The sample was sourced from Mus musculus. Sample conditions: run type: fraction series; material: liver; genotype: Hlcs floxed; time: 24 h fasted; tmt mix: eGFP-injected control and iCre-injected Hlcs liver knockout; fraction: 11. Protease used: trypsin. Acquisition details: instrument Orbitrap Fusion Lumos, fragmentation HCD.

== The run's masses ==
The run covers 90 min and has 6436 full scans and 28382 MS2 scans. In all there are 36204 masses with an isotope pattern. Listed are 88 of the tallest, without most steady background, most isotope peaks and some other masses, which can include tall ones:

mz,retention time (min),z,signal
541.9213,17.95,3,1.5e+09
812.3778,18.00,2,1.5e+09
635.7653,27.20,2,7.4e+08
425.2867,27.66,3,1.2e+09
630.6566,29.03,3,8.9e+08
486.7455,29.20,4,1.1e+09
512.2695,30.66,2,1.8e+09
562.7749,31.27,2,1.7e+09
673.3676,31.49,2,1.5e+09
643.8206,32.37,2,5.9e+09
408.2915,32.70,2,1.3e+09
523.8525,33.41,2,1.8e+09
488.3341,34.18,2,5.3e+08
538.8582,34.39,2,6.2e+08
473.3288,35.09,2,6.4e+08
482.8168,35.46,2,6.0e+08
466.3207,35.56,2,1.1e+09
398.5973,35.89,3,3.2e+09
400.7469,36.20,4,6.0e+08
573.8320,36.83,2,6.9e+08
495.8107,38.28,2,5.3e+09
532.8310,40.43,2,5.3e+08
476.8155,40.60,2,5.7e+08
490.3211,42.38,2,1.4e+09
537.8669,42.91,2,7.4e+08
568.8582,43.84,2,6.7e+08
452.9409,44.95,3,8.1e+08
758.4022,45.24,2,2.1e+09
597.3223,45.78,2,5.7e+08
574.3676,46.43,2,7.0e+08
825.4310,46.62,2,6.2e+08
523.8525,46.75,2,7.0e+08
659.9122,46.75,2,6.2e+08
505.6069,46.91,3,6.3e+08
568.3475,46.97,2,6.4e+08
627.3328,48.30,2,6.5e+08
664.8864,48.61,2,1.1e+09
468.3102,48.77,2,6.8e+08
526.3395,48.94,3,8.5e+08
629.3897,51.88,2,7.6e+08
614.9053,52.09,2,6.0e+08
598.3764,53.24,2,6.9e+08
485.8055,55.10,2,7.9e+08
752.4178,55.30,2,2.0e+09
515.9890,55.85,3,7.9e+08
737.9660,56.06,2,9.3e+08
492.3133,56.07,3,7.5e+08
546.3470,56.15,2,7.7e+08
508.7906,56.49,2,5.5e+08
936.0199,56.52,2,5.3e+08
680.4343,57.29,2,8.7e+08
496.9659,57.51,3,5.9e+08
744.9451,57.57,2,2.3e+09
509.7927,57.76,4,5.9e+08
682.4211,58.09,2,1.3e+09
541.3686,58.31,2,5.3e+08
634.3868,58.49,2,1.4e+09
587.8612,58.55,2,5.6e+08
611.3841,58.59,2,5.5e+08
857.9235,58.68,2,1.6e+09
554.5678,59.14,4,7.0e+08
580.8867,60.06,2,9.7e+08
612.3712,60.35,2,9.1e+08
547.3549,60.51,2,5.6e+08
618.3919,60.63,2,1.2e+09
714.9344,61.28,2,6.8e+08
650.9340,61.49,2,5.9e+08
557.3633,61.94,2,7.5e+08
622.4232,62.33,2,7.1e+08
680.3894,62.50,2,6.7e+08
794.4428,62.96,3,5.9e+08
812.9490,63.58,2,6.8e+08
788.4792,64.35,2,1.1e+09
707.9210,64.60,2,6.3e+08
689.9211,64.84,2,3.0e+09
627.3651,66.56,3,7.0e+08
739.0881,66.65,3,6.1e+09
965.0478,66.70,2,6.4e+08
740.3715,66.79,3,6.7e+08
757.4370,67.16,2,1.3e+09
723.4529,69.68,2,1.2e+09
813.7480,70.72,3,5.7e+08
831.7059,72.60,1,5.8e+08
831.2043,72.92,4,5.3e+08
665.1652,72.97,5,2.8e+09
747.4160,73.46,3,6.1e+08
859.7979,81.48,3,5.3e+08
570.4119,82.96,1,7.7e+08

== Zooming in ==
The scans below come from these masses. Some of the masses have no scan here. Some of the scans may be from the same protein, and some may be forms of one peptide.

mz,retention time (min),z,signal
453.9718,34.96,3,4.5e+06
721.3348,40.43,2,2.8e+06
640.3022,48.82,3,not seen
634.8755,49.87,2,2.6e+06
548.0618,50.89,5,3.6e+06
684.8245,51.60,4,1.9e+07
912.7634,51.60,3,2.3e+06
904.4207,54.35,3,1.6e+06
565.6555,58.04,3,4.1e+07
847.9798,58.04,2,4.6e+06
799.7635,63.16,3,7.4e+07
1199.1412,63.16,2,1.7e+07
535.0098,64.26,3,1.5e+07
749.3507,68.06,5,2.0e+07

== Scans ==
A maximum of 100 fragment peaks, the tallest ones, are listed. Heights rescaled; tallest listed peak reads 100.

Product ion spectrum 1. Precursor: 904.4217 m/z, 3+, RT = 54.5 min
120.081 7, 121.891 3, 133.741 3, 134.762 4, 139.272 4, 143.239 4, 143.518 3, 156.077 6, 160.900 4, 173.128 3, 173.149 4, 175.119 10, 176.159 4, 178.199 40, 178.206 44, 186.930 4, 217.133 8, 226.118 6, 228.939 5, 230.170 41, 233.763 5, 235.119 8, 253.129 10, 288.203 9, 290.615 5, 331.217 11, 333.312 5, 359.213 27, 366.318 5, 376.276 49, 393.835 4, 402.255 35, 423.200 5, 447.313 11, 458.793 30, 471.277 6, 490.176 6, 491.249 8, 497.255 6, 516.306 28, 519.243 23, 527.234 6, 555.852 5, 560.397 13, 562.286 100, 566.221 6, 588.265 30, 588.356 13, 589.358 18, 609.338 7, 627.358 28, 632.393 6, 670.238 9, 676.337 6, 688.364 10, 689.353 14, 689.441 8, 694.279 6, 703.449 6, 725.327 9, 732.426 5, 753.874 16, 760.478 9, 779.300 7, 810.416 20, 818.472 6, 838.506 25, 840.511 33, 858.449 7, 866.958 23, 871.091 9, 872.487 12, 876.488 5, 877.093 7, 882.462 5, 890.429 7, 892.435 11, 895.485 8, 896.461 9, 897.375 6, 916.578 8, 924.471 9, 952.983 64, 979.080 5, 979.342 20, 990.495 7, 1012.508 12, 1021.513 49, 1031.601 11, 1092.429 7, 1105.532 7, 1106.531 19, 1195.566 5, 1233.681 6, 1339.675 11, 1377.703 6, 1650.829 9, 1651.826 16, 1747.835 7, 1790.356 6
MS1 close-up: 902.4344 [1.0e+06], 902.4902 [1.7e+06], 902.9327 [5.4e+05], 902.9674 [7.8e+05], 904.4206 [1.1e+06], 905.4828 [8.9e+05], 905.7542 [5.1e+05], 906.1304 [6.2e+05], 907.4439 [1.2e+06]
Fragment ions: 230.170 [whole tag], 331.217 [a1], 359.213 [b1], 376.276 [y1], 423.200 [HGDL internal], 447.313 [y2], 458.793 [y6²⁺], 490.176 [b6²⁺], 491.249 [a2], 516.306 [y7²⁺], 519.243 [b2], 560.397 [y3], 609.338 [y9²⁺], 670.238 [b3], 689.353 [y10²⁺], 689.441 [y4], 753.874 [y11²⁺], 760.478 [y5], 810.416 [y12²⁺], 858.449 [y13-NH3²⁺], 866.958 [y13²⁺], 916.578 [y6], 924.471 [y14²⁺], 952.983 [y15²⁺], 979.342 [b6], 1012.508 [y16-H2O²⁺], 1021.513 [y16²⁺], 1031.601 [y7], 1092.429 [b7], 1377.703 [y10]
Top hit: [TMT6plex]-EC[Carbamidomethyl]C[Trioxidation]HGDLLEC[Carbamidomethyl]ADDRAELAK[TMT6plex] - 90%
Source protein: Albumin (Alb, P07724)

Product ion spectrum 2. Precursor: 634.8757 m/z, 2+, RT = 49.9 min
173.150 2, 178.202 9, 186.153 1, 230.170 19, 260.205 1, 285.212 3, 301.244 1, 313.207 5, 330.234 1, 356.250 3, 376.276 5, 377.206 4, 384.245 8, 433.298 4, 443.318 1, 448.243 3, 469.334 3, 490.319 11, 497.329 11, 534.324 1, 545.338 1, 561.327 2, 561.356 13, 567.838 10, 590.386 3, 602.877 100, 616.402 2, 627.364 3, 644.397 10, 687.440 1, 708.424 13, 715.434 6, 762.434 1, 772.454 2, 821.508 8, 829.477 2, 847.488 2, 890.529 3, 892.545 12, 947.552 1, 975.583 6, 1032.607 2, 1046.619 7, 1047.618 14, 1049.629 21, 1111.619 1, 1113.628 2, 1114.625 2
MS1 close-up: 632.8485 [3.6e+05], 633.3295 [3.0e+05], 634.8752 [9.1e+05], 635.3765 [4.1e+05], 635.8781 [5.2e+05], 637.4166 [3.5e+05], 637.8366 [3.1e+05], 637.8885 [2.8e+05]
Fragment ions: 230.170 [whole tag], 376.276 [y1], 377.206 [b1], 384.245 [b2-CH4SO], 433.298 [y2], 448.243 [b2], 490.319 [y3], 497.329 [b3-CH4SO], 561.327 [b3], 561.356 [y4], 602.877 [p-CH4SO²⁺], 644.397 [b4-CH4SO], 708.424 [y5], 715.434 [b5-CH4SO], 772.454 [b6-CH4SO], 821.508 [y6], 829.477 [b7-CH4SO], 892.545 [y7]
Top hit: [TMT6plex]-M[Oxidation]ALFAGGK[TMT6plex] - 99%
Source protein: Transmembrane emp24 domain-containing protein 4 (Tmed4, Q8R1V4)

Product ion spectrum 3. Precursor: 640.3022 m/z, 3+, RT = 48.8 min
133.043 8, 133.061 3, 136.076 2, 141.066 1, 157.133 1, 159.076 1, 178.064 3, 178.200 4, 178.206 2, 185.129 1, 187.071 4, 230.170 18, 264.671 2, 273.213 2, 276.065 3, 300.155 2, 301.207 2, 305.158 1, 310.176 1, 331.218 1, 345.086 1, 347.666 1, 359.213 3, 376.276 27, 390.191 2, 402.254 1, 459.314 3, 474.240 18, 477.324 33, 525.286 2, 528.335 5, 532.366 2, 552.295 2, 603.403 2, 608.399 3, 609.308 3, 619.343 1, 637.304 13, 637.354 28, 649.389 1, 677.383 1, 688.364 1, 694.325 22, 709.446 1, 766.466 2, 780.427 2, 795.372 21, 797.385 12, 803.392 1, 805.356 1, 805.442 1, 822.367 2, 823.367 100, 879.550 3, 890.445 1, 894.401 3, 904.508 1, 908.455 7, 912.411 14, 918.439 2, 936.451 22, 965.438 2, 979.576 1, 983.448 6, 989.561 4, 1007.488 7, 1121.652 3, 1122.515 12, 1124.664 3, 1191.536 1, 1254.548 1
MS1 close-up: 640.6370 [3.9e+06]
Fragment ions: 133.043 [imm. C(cam)], 136.076 [imm. Y], 157.133 [LA-CO internal], 159.076 [GE-CO internal], 185.129 [LA internal], 187.071 [GE internal], 230.170 [whole tag], 276.065 [DC[Carbamidomethyl] internal], 300.155 [GEL internal], 310.176 [y3-H2O²⁺], 331.218 [a1], 359.213 [b1], 376.276 [y1], 390.191 [y4-H2O²⁺], 459.314 [y2-H2O], 474.240 [b2], 477.324 [y2], 609.308 [a3], 619.343 [y3-H2O], 637.304 [b3], 637.354 [y3], 694.325 [b4], 795.372 [a5], 797.385 [y4], 805.356 [b5-H2O], 823.367 [b5], 894.401 [y5-H2O], 908.455 [a6], 912.411 [y5], 918.439 [b6-H2O], 936.451 [b6], 965.438 [y6-H2O], 983.448 [y6], 1007.488 [b7], 1122.515 [b8]
Top hit: [TMT6plex]-EN[Deamidated]YGELADC[Carbamidomethyl]C[Carbamidomethyl]TK[TMT6plex] - 99%
Source protein: Albumin (Alb, P07724)

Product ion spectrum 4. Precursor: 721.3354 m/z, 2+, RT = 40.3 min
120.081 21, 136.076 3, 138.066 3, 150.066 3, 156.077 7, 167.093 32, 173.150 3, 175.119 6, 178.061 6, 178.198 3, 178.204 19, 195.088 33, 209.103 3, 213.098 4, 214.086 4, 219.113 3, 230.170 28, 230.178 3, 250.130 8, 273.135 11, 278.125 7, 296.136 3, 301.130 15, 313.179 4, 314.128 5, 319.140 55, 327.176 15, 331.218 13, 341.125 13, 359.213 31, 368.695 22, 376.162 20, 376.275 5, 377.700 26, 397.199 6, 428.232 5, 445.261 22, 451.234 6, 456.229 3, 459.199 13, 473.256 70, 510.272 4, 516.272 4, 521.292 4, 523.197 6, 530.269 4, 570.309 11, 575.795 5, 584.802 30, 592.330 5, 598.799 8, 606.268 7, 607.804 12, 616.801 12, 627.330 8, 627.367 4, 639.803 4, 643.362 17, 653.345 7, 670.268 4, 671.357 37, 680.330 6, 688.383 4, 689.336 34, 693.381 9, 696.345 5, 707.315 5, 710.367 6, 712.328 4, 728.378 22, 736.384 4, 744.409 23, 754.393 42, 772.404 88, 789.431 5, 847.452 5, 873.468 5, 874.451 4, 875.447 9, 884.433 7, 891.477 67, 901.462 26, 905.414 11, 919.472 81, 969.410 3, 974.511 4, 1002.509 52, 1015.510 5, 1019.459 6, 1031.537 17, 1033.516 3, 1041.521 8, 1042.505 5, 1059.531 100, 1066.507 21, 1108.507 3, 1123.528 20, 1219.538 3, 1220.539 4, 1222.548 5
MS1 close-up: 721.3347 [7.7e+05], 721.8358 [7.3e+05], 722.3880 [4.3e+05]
Fragment ions: 120.081 [imm. F], 136.076 [imm. Y], 230.170 [whole tag], 301.130 [y2-H2O], 319.140 [y2], 331.218 [a1], 359.213 [b1], 376.162 [y3], 445.261 [a2], 456.229 [b2-NH3], 459.199 [y4-CH4SO], 473.256 [b2], 523.197 [y4], 570.309 [b3], 606.268 [y5-CH4SO], 643.362 [a4], 653.345 [b4-H2O], 670.268 [y5], 671.357 [b4], 689.336 [p-CH4SO²⁺], 707.315 [y6-CH4SO], 712.328 [p-H2O²⁺], 744.409 [a5], 754.393 [b5-H2O], 772.404 [b5], 891.477 [a6], 901.462 [b6-H2O], 905.414 [y8-CH4SO], 919.472 [b6], 969.410 [y8], 1002.509 [b7-CH4SO], 1019.459 [y9-CH4SO], 1059.531 [b8-CH4SO], 1066.507 [b7], 1123.528 [b8]
Top hit: [TMT6plex]-ENPTTFM[Oxidation]GHY - 99%
Source protein: Albumin (Alb, P07724)

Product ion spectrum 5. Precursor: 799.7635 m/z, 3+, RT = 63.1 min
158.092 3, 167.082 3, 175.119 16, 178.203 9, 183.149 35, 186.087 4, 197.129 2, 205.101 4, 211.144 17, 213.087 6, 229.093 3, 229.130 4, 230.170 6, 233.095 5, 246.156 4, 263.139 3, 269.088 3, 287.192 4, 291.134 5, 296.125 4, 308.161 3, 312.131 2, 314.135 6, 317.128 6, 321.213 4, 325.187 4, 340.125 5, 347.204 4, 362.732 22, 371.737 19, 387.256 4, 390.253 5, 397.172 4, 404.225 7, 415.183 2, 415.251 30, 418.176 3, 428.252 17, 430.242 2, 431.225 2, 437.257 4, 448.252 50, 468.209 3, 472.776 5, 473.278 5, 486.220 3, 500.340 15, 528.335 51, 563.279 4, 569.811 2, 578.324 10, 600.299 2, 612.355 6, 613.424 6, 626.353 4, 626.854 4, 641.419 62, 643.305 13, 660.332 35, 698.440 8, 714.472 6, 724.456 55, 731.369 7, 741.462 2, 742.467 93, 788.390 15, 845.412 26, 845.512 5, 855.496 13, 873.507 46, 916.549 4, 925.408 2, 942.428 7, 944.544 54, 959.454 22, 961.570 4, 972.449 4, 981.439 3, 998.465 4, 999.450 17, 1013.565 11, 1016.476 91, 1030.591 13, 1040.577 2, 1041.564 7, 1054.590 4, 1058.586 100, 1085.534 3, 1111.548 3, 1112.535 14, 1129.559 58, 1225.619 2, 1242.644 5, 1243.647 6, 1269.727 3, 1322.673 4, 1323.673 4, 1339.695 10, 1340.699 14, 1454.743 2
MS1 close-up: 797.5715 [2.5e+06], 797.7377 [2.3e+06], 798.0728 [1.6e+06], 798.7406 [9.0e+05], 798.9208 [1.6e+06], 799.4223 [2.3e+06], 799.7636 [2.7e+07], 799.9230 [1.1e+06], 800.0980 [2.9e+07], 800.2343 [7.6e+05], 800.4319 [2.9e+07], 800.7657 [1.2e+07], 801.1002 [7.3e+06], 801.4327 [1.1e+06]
Fragment ions: 158.092 [y1-NH3], 175.119 [y1], 183.149 [PI-CO internal], 186.087 [AN internal], 205.101 [TM-CO internal], 211.144 [PI internal], 213.087 [PD internal], 229.093 [GNG internal], 229.130 [y2-NH3], 230.170 [whole tag], 233.095 [TM internal], 246.156 [y2], 287.192 [b1], 296.125 [PDT-H2O internal], 314.135 [PDT internal], 317.128 [MAN internal], 325.187 [NPI internal], 347.204 [y3], 387.256 [a2], 415.183 [PDTT internal], 415.251 [b2], 418.176 [TMAN internal], 430.242 [y4-H2O], 431.225 [y4-NH3], 448.252 [y4], 486.220 [PDTTA internal], 500.340 [a3], 528.335 [b3], 563.279 [y5], 613.424 [a4], 641.419 [b4], 643.305 [y6-NH3], 660.332 [y6], 714.472 [a5], 724.456 [b5-H2O], 731.369 [y7], 742.467 [b5], 788.390 [y8], 845.412 [y9], 845.512 [a6], 855.496 [b6-H2O], 873.507 [b6], 916.549 [a7], 942.428 [y10-NH3], 944.544 [b7], 959.454 [y10], 998.465 [y11-H2O], 999.450 [y11-NH3], 1016.476 [y11], 1030.591 [a8], 1040.577 [b8-H2O], 1041.564 [b8-NH3], 1058.586 [b8], 1111.548 [y12-H2O], 1112.535 [y12-NH3], 1129.559 [y12], 1225.619 [y13-NH3], 1242.644 [y13], 1243.647 [y13+i], 1322.673 [y14-NH3], 1323.673 [y14-NH3+i], 1339.695 [y14], 1340.699 [y14+i]
Top hit: [TMT6plex]-GQILTMANPIIGNGGAPDTTAR - 99%
Source protein: Carbamoyl-phosphate synthase [ammonia], mitochondrial (Cps1, Q8C196)

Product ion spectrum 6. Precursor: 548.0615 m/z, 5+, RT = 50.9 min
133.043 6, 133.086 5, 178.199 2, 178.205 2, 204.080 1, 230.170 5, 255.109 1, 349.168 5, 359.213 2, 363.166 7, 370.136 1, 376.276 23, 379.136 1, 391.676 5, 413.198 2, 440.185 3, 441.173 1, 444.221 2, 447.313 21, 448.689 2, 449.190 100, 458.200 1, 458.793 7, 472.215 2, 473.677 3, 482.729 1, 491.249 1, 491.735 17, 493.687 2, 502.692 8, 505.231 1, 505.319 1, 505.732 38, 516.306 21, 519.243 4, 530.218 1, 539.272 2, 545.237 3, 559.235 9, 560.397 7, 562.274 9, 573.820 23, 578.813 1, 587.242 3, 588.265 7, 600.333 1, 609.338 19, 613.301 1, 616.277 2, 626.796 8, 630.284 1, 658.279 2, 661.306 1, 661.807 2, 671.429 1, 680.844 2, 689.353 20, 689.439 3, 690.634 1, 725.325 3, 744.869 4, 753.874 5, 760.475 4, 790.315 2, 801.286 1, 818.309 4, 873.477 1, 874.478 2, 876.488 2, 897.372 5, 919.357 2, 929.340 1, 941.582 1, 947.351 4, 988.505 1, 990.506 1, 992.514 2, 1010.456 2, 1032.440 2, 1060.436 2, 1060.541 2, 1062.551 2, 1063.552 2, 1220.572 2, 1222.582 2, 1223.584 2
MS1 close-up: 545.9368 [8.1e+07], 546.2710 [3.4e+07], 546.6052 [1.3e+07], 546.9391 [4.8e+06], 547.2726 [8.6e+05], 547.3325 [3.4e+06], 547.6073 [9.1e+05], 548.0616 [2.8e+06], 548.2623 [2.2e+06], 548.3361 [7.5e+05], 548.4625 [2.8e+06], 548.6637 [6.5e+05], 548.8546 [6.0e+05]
Against scan 1, the neutral mass is about 25.03 Da heavier. Shared peaks include that scan's y3, y4, y5, y6²⁺, y7²⁺, y9²⁺, y10²⁺ and y11²⁺. Shifted by that mass, divided by the ion's charge: that scan's b6²⁺ to 502.692.
Fragment ions: 133.043 [imm. C(cam)], 230.170 [whole tag], 359.213 [b1], 376.276 [y1], 447.313 [y2], 458.200 [ADDR internal], 458.793 [y6²⁺], 472.215 [DRAE internal], 491.249 [a2], 493.687 [b6-H2O²⁺], 502.692 [b6²⁺], 516.306 [y7²⁺], 519.243 [b2], 559.235 [b7²⁺], 560.397 [y3], 573.820 [y8²⁺], 600.333 [y9-H2O²⁺], 609.338 [y9²⁺], 671.429 [y4-H2O], 680.844 [y10-NH3²⁺], 689.353 [y10²⁺], 689.439 [y4], 744.869 [y11-H2O²⁺], 753.874 [y11²⁺], 760.475 [y5]
Top hit: [TMT6plex]-EC[Carbamidomethyl]C[Carbamidomethyl]H[Oxidation]GDLLEC[Carbamidomethyl]ADDRAELAK[TMT6plex] - 70%
Source protein: Albumin (Alb, P07724), if the peptide is right

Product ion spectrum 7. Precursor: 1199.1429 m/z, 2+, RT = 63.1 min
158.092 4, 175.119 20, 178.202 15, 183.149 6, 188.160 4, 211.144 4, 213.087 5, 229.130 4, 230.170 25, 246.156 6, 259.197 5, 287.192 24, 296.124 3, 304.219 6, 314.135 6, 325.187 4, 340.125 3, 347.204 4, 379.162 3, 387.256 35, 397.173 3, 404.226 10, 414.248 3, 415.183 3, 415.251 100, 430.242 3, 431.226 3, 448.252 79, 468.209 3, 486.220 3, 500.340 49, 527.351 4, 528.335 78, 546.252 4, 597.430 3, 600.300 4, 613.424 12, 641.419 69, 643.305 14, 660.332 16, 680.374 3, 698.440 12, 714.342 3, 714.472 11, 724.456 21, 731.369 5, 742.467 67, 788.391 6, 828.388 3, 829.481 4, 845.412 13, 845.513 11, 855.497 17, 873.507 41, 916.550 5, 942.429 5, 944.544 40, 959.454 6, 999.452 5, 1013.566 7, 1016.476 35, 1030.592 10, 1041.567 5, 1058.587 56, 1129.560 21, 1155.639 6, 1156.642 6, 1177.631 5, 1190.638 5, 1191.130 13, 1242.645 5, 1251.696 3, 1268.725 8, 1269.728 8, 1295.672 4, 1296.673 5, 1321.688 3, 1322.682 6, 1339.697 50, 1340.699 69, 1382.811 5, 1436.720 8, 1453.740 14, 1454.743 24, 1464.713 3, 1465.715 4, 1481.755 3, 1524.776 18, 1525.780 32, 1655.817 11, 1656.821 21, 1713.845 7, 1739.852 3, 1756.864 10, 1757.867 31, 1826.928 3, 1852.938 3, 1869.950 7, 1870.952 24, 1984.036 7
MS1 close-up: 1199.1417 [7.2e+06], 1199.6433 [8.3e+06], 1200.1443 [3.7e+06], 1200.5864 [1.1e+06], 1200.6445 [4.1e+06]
The same neutral mass as scan 5, at another charge and at about the same time. Recurring here: that scan's y7, y8, y9, y10, y11, y12, y13 and y14.
Fragment ions: 158.092 [y1-NH3], 175.119 [y1], 183.149 [PI-CO internal], 211.144 [PI internal], 213.087 [PD internal], 229.130 [y2-NH3], 230.170 [whole tag], 246.156 [y2], 259.197 [a1], 287.192 [b1], 296.124 [PDT-H2O internal], 314.135 [PDT internal], 325.187 [NPI internal], 347.204 [y3], 387.256 [a2], 415.183 [PDTT internal], 415.251 [b2], 430.242 [y4-H2O], 431.226 [y4-NH3], 448.252 [y4], 486.220 [PDTTA internal], 500.340 [a3], 528.335 [b3], 546.252 [y5-NH3], 613.424 [a4], 641.419 [b4], 643.305 [y6-NH3], 660.332 [y6], 714.342 [y7-NH3], 714.472 [a5], 724.456 [b5-H2O], 731.369 [y7], 742.467 [b5], 788.391 [y8], 828.388 [y9-NH3], 845.412 [y9], 845.513 [a6], 855.497 [b6-H2O], 873.507 [b6], 916.550 [a7], 942.429 [y10-NH3], 944.544 [b7], 959.454 [y10], 999.452 [y11-NH3], 1016.476 [y11], 1030.592 [a8], 1041.567 [b8-NH3], 1058.587 [b8], 1129.560 [y12], 1155.639 [b9], 1156.642 [b9+i], 1190.638 [p-NH3²⁺], 1191.130 [p-NH3²⁺+i], 1242.645 [y13], 1251.696 [b10-NH3], 1268.725 [b10], 1269.728 [b10+i], 1321.688 [y14-H2O], 1322.682 [y14-NH3], 1339.697 [y14], 1340.699 [y14+i], 1436.720 [y15-NH3], 1453.740 [y15], 1454.743 [y15+i], 1524.776 [y16], 1525.780 [y16+i], 1655.817 [y17], 1739.852 [y18-NH3], 1756.864 [y18], 1852.938 [y19-NH3], 1869.950 [y19]
Top hit: [TMT6plex]-GQILTMANPIIGNGGAPDTTAR - 99%
Source protein: Carbamoyl-phosphate synthase [ammonia], mitochondrial (Cps1, Q8C196)

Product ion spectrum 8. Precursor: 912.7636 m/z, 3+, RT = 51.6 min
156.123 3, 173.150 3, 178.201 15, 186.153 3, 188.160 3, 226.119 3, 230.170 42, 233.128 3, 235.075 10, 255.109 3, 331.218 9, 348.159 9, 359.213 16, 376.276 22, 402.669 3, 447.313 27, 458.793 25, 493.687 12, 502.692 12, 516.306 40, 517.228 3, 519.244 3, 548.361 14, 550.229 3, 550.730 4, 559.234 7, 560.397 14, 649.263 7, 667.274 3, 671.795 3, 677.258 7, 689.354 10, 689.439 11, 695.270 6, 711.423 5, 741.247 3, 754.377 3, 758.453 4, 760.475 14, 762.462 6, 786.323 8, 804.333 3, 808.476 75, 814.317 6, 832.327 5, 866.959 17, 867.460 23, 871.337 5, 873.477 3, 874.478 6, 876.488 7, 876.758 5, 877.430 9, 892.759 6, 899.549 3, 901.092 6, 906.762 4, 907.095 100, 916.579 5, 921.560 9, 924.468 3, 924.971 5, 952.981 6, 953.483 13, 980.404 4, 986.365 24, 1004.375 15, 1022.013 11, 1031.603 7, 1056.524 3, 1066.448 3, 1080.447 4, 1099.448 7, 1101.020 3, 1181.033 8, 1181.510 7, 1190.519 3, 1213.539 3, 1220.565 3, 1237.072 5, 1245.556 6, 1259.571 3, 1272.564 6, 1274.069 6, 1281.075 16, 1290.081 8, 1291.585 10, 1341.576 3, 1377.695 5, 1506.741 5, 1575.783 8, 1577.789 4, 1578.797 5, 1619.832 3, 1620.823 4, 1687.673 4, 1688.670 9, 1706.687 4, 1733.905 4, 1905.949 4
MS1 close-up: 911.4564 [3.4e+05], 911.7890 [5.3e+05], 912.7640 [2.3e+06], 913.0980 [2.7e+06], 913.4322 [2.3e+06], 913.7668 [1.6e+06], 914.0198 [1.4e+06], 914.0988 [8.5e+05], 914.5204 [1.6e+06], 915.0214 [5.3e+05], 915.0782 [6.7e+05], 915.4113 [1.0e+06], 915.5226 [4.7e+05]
Compared with scan 1, the neutral mass is about 25.03 Da heavier. Recurring here: that scan's y6²⁺, y7, y7²⁺, y10, y10²⁺, y13²⁺, y14²⁺ and y15²⁺. Shifted by that mass, divided by the ion's charge: that scan's b6 to 1004.375, b6²⁺ to 502.692.
Fragment ions: 230.170 [whole tag], 331.218 [a1], 359.213 [b1], 376.276 [y1], 447.313 [y2], 458.793 [y6²⁺], 493.687 [b6-H2O²⁺], 502.692 [b6²⁺], 516.306 [y7²⁺], 519.244 [b2], 550.229 [b7-H2O²⁺], 550.730 [b7-H2O²⁺+i], 559.234 [b7²⁺], 560.397 [y3], 689.354 [y10²⁺], 689.439 [y4], 760.475 [y5], 804.333 [a4], 814.317 [b4-H2O], 832.327 [b4], 866.959 [y13²⁺], 867.460 [y13²⁺+i], 871.337 [b5-H2O], 899.549 [y6-NH3], 906.762 [p-H2O³⁺], 907.095 [p-NH3³⁺], 916.579 [y6], 924.468 [y14²⁺], 924.971 [y14²⁺+i], 952.981 [y15²⁺], 953.483 [y15²⁺+i], 980.404 [b14-NH3²⁺], 986.365 [b6-H2O], 1004.375 [b6], 1031.603 [y7], 1099.448 [b7-H2O], 1101.020 [y17-NH3²⁺], 1341.576 [b9-H2O], 1377.695 [y10], 1506.741 [y11], 1619.832 [y12], 1620.823 [y12+i], 1687.673 [b12-H2O]
Top hit: [TMT6plex]-EC[Carbamidomethyl]C[Carbamidomethyl]H[Oxidation]GDLLEC[Carbamidomethyl]ADDRAELAK[TMT6plex] - 90%
Source protein: Albumin (Alb, P07724)

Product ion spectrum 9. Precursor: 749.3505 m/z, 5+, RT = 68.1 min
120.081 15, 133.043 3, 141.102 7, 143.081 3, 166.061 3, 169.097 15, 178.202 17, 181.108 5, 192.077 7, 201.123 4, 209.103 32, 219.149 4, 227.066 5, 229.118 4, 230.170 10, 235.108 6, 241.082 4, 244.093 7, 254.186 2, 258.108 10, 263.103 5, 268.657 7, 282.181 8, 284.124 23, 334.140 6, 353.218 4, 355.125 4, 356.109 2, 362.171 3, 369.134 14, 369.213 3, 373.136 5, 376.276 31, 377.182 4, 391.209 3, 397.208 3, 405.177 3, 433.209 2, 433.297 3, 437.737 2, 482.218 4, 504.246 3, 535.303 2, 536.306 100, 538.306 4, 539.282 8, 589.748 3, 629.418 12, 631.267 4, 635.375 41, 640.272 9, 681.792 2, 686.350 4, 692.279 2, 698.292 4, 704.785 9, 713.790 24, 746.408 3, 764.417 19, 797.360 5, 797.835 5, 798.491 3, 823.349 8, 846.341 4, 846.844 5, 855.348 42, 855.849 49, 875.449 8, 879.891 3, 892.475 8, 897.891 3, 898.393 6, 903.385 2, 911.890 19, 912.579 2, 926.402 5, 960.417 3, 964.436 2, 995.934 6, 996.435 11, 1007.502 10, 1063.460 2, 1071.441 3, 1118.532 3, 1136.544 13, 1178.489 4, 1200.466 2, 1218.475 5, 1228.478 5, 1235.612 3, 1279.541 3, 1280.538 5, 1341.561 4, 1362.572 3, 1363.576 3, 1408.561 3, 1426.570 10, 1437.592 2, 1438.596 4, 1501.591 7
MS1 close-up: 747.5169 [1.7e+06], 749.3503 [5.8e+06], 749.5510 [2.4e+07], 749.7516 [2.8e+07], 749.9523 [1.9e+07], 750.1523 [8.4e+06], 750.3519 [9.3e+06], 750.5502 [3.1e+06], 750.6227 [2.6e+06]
Fragment ions: 120.081 [imm. F], 133.043 [imm. C(cam)], 141.102 [PA-CO internal], 143.081 [AA internal], 169.097 [PA internal], 181.108 [a2], 201.123 [LS internal], 209.103 [b2], 229.118 [EV internal], 230.170 [whole tag], 235.108 [DF-CO internal], 244.093 [DQ internal], 258.108 [QE internal], 263.103 [DF internal], 268.657 [y2²⁺], 282.181 [LPA internal], 284.124 [PAD internal], 334.140 [ADF internal], 353.218 [PAIA internal], 355.125 [EDQ-H2O internal], 362.171 [DFV internal], 369.134 [b3], 373.136 [EDQ internal], 376.276 [y1], 397.208 [PADL internal], 405.177 [AADF internal], 433.209 [ADFV internal], 437.737 [y5-H2O²⁺], 482.218 [b4], 536.306 [y2], 539.282 [PAIAAD internal], 589.748 [b10²⁺], 631.267 [b11-H2O²⁺], 635.375 [y3], 640.272 [b11²⁺], 698.292 [b6], 704.785 [b12-H2O²⁺], 713.790 [b12²⁺], 746.408 [y4-H2O], 764.417 [y4], 797.360 [b7], 797.835 [b14²⁺], 846.341 [b15-H2O²⁺], 846.844 [b15-H2O²⁺+i], 855.348 [b15²⁺], 855.849 [b15²⁺+i], 875.449 [y5-NH3], 892.475 [y5], 911.890 [b16²⁺], 926.402 [b8], 960.417 [b17²⁺], 995.934 [b18²⁺], 996.435 [b18²⁺+i], 1007.502 [y6], 1063.460 [b9], 1118.532 [y7-H2O], 1136.544 [y7], 1178.489 [b10], 1235.612 [y8], 1279.541 [b11], 1280.538 [b11+i], 1362.572 [b12-CH4SO], 1363.576 [b12-CH4SO+i], 1408.561 [b12-H2O], 1426.570 [b12]
Top hit: AHC[Carbamidomethyl]LSEVEHDTM[Oxidation]PADLPAIAADFVEDQEVC[Carbamidomethyl]K[TMT6plex] - 99%
Source protein: Albumin (Alb, P07724)

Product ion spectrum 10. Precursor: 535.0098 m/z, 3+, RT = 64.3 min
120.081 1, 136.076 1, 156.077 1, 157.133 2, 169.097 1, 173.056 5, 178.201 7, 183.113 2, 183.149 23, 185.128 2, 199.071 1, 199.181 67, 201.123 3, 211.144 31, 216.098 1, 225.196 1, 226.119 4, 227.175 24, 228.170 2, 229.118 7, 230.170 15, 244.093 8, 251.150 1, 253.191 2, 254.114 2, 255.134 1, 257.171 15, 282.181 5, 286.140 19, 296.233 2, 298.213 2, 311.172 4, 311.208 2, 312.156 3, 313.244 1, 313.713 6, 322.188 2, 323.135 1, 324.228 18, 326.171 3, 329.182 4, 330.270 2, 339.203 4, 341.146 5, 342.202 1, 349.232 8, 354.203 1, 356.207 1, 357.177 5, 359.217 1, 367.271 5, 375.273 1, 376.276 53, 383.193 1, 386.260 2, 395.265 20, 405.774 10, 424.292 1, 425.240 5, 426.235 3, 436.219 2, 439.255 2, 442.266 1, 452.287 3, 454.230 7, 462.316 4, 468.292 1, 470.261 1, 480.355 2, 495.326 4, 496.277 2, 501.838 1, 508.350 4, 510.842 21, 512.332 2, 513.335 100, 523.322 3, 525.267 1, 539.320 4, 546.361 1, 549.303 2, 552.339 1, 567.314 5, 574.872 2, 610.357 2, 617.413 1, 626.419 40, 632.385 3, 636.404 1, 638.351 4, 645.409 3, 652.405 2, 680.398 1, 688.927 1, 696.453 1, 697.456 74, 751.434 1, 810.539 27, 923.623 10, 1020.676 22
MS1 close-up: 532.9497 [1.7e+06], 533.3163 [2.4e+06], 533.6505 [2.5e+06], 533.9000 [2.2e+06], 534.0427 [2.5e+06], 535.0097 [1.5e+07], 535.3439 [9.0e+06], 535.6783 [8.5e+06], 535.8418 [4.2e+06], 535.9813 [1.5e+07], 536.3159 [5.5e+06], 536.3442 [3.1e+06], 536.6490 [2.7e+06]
Fragment ions: 157.133 [IA-CO internal], 169.097 [AP internal], 173.056 [DG internal], 183.149 [PL-CO internal], 185.128 [IA internal], 199.181 [a2], 201.123 [LD-CO internal], 211.144 [PL internal], 226.119 [GAP internal], 227.175 [b2], 229.118 [LD internal], 230.170 [whole tag], 244.093 [DGA internal], 251.150 [IH internal], 257.171 [y2²⁺], 282.181 [APL internal], 286.140 [LDG internal], 298.213 [LIA internal], 313.713 [y3²⁺], 322.188 [AIH internal], 324.228 [PLI internal], 339.203 [GAPL internal], 341.146 [DGAP internal], 342.202 [LLD internal], 349.232 [y4²⁺], 357.177 [LDGA internal], 376.276 [y1], 395.265 [APLI internal], 405.774 [y5²⁺], 462.316 [y6²⁺], 495.326 [y2-H2O], 508.350 [PLIAI internal], 510.842 [y7²⁺], 513.335 [y2], 546.361 [y8²⁺], 574.872 [y9²⁺], 626.419 [y3], 632.385 [y10²⁺], 645.409 [PLIAIH internal], 652.405 [a7], 680.398 [b7], 688.927 [y11²⁺], 697.456 [y4], 810.539 [y5], 923.623 [y6], 1020.676 [y7]
Top hit: LLLDGAPLIAIHK[TMT6plex] - 99%
Source protein: Haloacid dehalogenase-like hydrolase domain-containing protein 2 (Hdhd2, Q3UGR5)

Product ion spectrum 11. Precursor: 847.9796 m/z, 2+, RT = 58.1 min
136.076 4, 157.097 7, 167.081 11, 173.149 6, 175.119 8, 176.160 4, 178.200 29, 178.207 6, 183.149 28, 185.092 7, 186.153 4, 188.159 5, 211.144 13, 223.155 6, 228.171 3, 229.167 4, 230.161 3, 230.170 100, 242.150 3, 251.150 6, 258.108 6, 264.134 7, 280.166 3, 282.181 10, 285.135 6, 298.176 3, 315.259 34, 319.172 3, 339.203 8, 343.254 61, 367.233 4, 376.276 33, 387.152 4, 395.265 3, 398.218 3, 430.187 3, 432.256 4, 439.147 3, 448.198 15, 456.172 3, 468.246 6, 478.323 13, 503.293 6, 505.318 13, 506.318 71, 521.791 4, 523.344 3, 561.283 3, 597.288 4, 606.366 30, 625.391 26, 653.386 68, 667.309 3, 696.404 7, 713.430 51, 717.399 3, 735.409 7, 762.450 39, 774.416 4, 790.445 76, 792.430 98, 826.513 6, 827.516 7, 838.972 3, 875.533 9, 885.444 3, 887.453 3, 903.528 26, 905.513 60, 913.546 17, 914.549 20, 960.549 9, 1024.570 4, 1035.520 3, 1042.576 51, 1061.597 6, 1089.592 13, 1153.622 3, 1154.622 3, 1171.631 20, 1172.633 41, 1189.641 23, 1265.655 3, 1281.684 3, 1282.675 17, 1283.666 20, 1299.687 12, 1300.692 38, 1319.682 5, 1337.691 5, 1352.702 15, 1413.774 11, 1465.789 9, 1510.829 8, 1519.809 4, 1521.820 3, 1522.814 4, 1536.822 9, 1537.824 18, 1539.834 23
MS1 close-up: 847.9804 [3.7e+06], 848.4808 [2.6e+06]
Fragment ions: 136.076 [imm. Y], 223.155 [HI-CO internal], 230.170 [whole tag], 251.150 [HI internal], 285.135 [FH internal], 315.259 [a1], 343.254 [b1], 376.276 [y1], 398.218 [FHI internal], 448.198 [YFH internal], 478.323 [a2], 505.318 [y2], 506.318 [b2], 521.791 [y7²⁺], 561.283 [YFHI internal], 606.366 [y3], 625.391 [a3], 653.386 [b3], 717.399 [y4-H2O], 735.409 [y4], 762.450 [a4], 774.416 [y5-H2O], 790.445 [b4], 792.430 [y5], 838.972 [p-H2O²⁺], 875.533 [a5], 903.528 [b5], 905.513 [y6], 960.549 [b6], 1024.570 [y7-H2O], 1042.576 [y7], 1061.597 [a7], 1089.592 [b7], 1171.631 [y8-H2O], 1172.633 [b8-H2O], 1189.641 [y8], 1319.682 [b9], 1352.702 [y9]
Top hit: [TMT6plex]-LYFHIGETEK[TMT6plex] - 99%
Source protein: Transmembrane emp24 domain-containing protein 4 (Tmed4, Q8R1V4) (or a close relative)

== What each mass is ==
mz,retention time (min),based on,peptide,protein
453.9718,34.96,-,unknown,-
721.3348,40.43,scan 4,[TMT6plex]-ENPTTFM[Oxidation]GHY,Alb
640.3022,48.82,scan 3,[TMT6plex]-EN[Deamidated]YGELADC[Carbamidomethyl]C[Carbamidomethyl]TK[TMT6plex],Alb
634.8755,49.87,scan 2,[TMT6plex]-M[Oxidation]ALFAGGK[TMT6plex],Tmed4
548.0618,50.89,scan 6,[TMT6plex]-EC[Carbamidomethyl]C[Carbamidomethyl]H[Oxidation]GDLLEC[Carbamidomethyl]ADDRAELAK[TMT6plex] (uncertain),"Alb, if the peptide is right"
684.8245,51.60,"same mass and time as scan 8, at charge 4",[TMT6plex]-EC[Carbamidomethyl]C[Carbamidomethyl]H[Oxidation]GDLLEC[Carbamidomethyl]ADDRAELAK[TMT6plex],Alb
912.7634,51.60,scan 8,[TMT6plex]-EC[Carbamidomethyl]C[Carbamidomethyl]H[Oxidation]GDLLEC[Carbamidomethyl]ADDRAELAK[TMT6plex],Alb
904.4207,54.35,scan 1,[TMT6plex]-EC[Carbamidomethyl]C[Trioxidation]HGDLLEC[Carbamidomethyl]ADDRAELAK[TMT6plex],Alb
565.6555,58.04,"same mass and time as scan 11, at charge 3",[TMT6plex]-LYFHIGETEK[TMT6plex],Tmed4 (or a close relative)
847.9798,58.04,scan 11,[TMT6plex]-LYFHIGETEK[TMT6plex],Tmed4 (or a close relative)
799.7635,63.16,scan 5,[TMT6plex]-GQILTMANPIIGNGGAPDTTAR,Cps1
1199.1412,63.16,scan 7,[TMT6plex]-GQILTMANPIIGNGGAPDTTAR,Cps1
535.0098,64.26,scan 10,LLLDGAPLIAIHK[TMT6plex],Hdhd2
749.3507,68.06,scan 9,AHC[Carbamidomethyl]LSEVEHDTM[Oxidation]PADLPAIAADFVEDQEVC[Carbamidomethyl]K[TMT6plex],Alb

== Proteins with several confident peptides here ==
- Scans 1, 3, 4, 8 and 9: 4 peptides of Albumin (Alb, P07724). These scans cover residues 106-117, 153-162, 268-286 and 311-341 of its 608 residues. Scan 6 may belong here too.
- Scans 2 and 11: 2 peptides of Transmembrane emp24 domain-containing protein 4 (Tmed4, Q8R1V4). These scans cover residues 30-39 and 121-128 of its 227 residues. 1 of the peptides could also come from a close relative.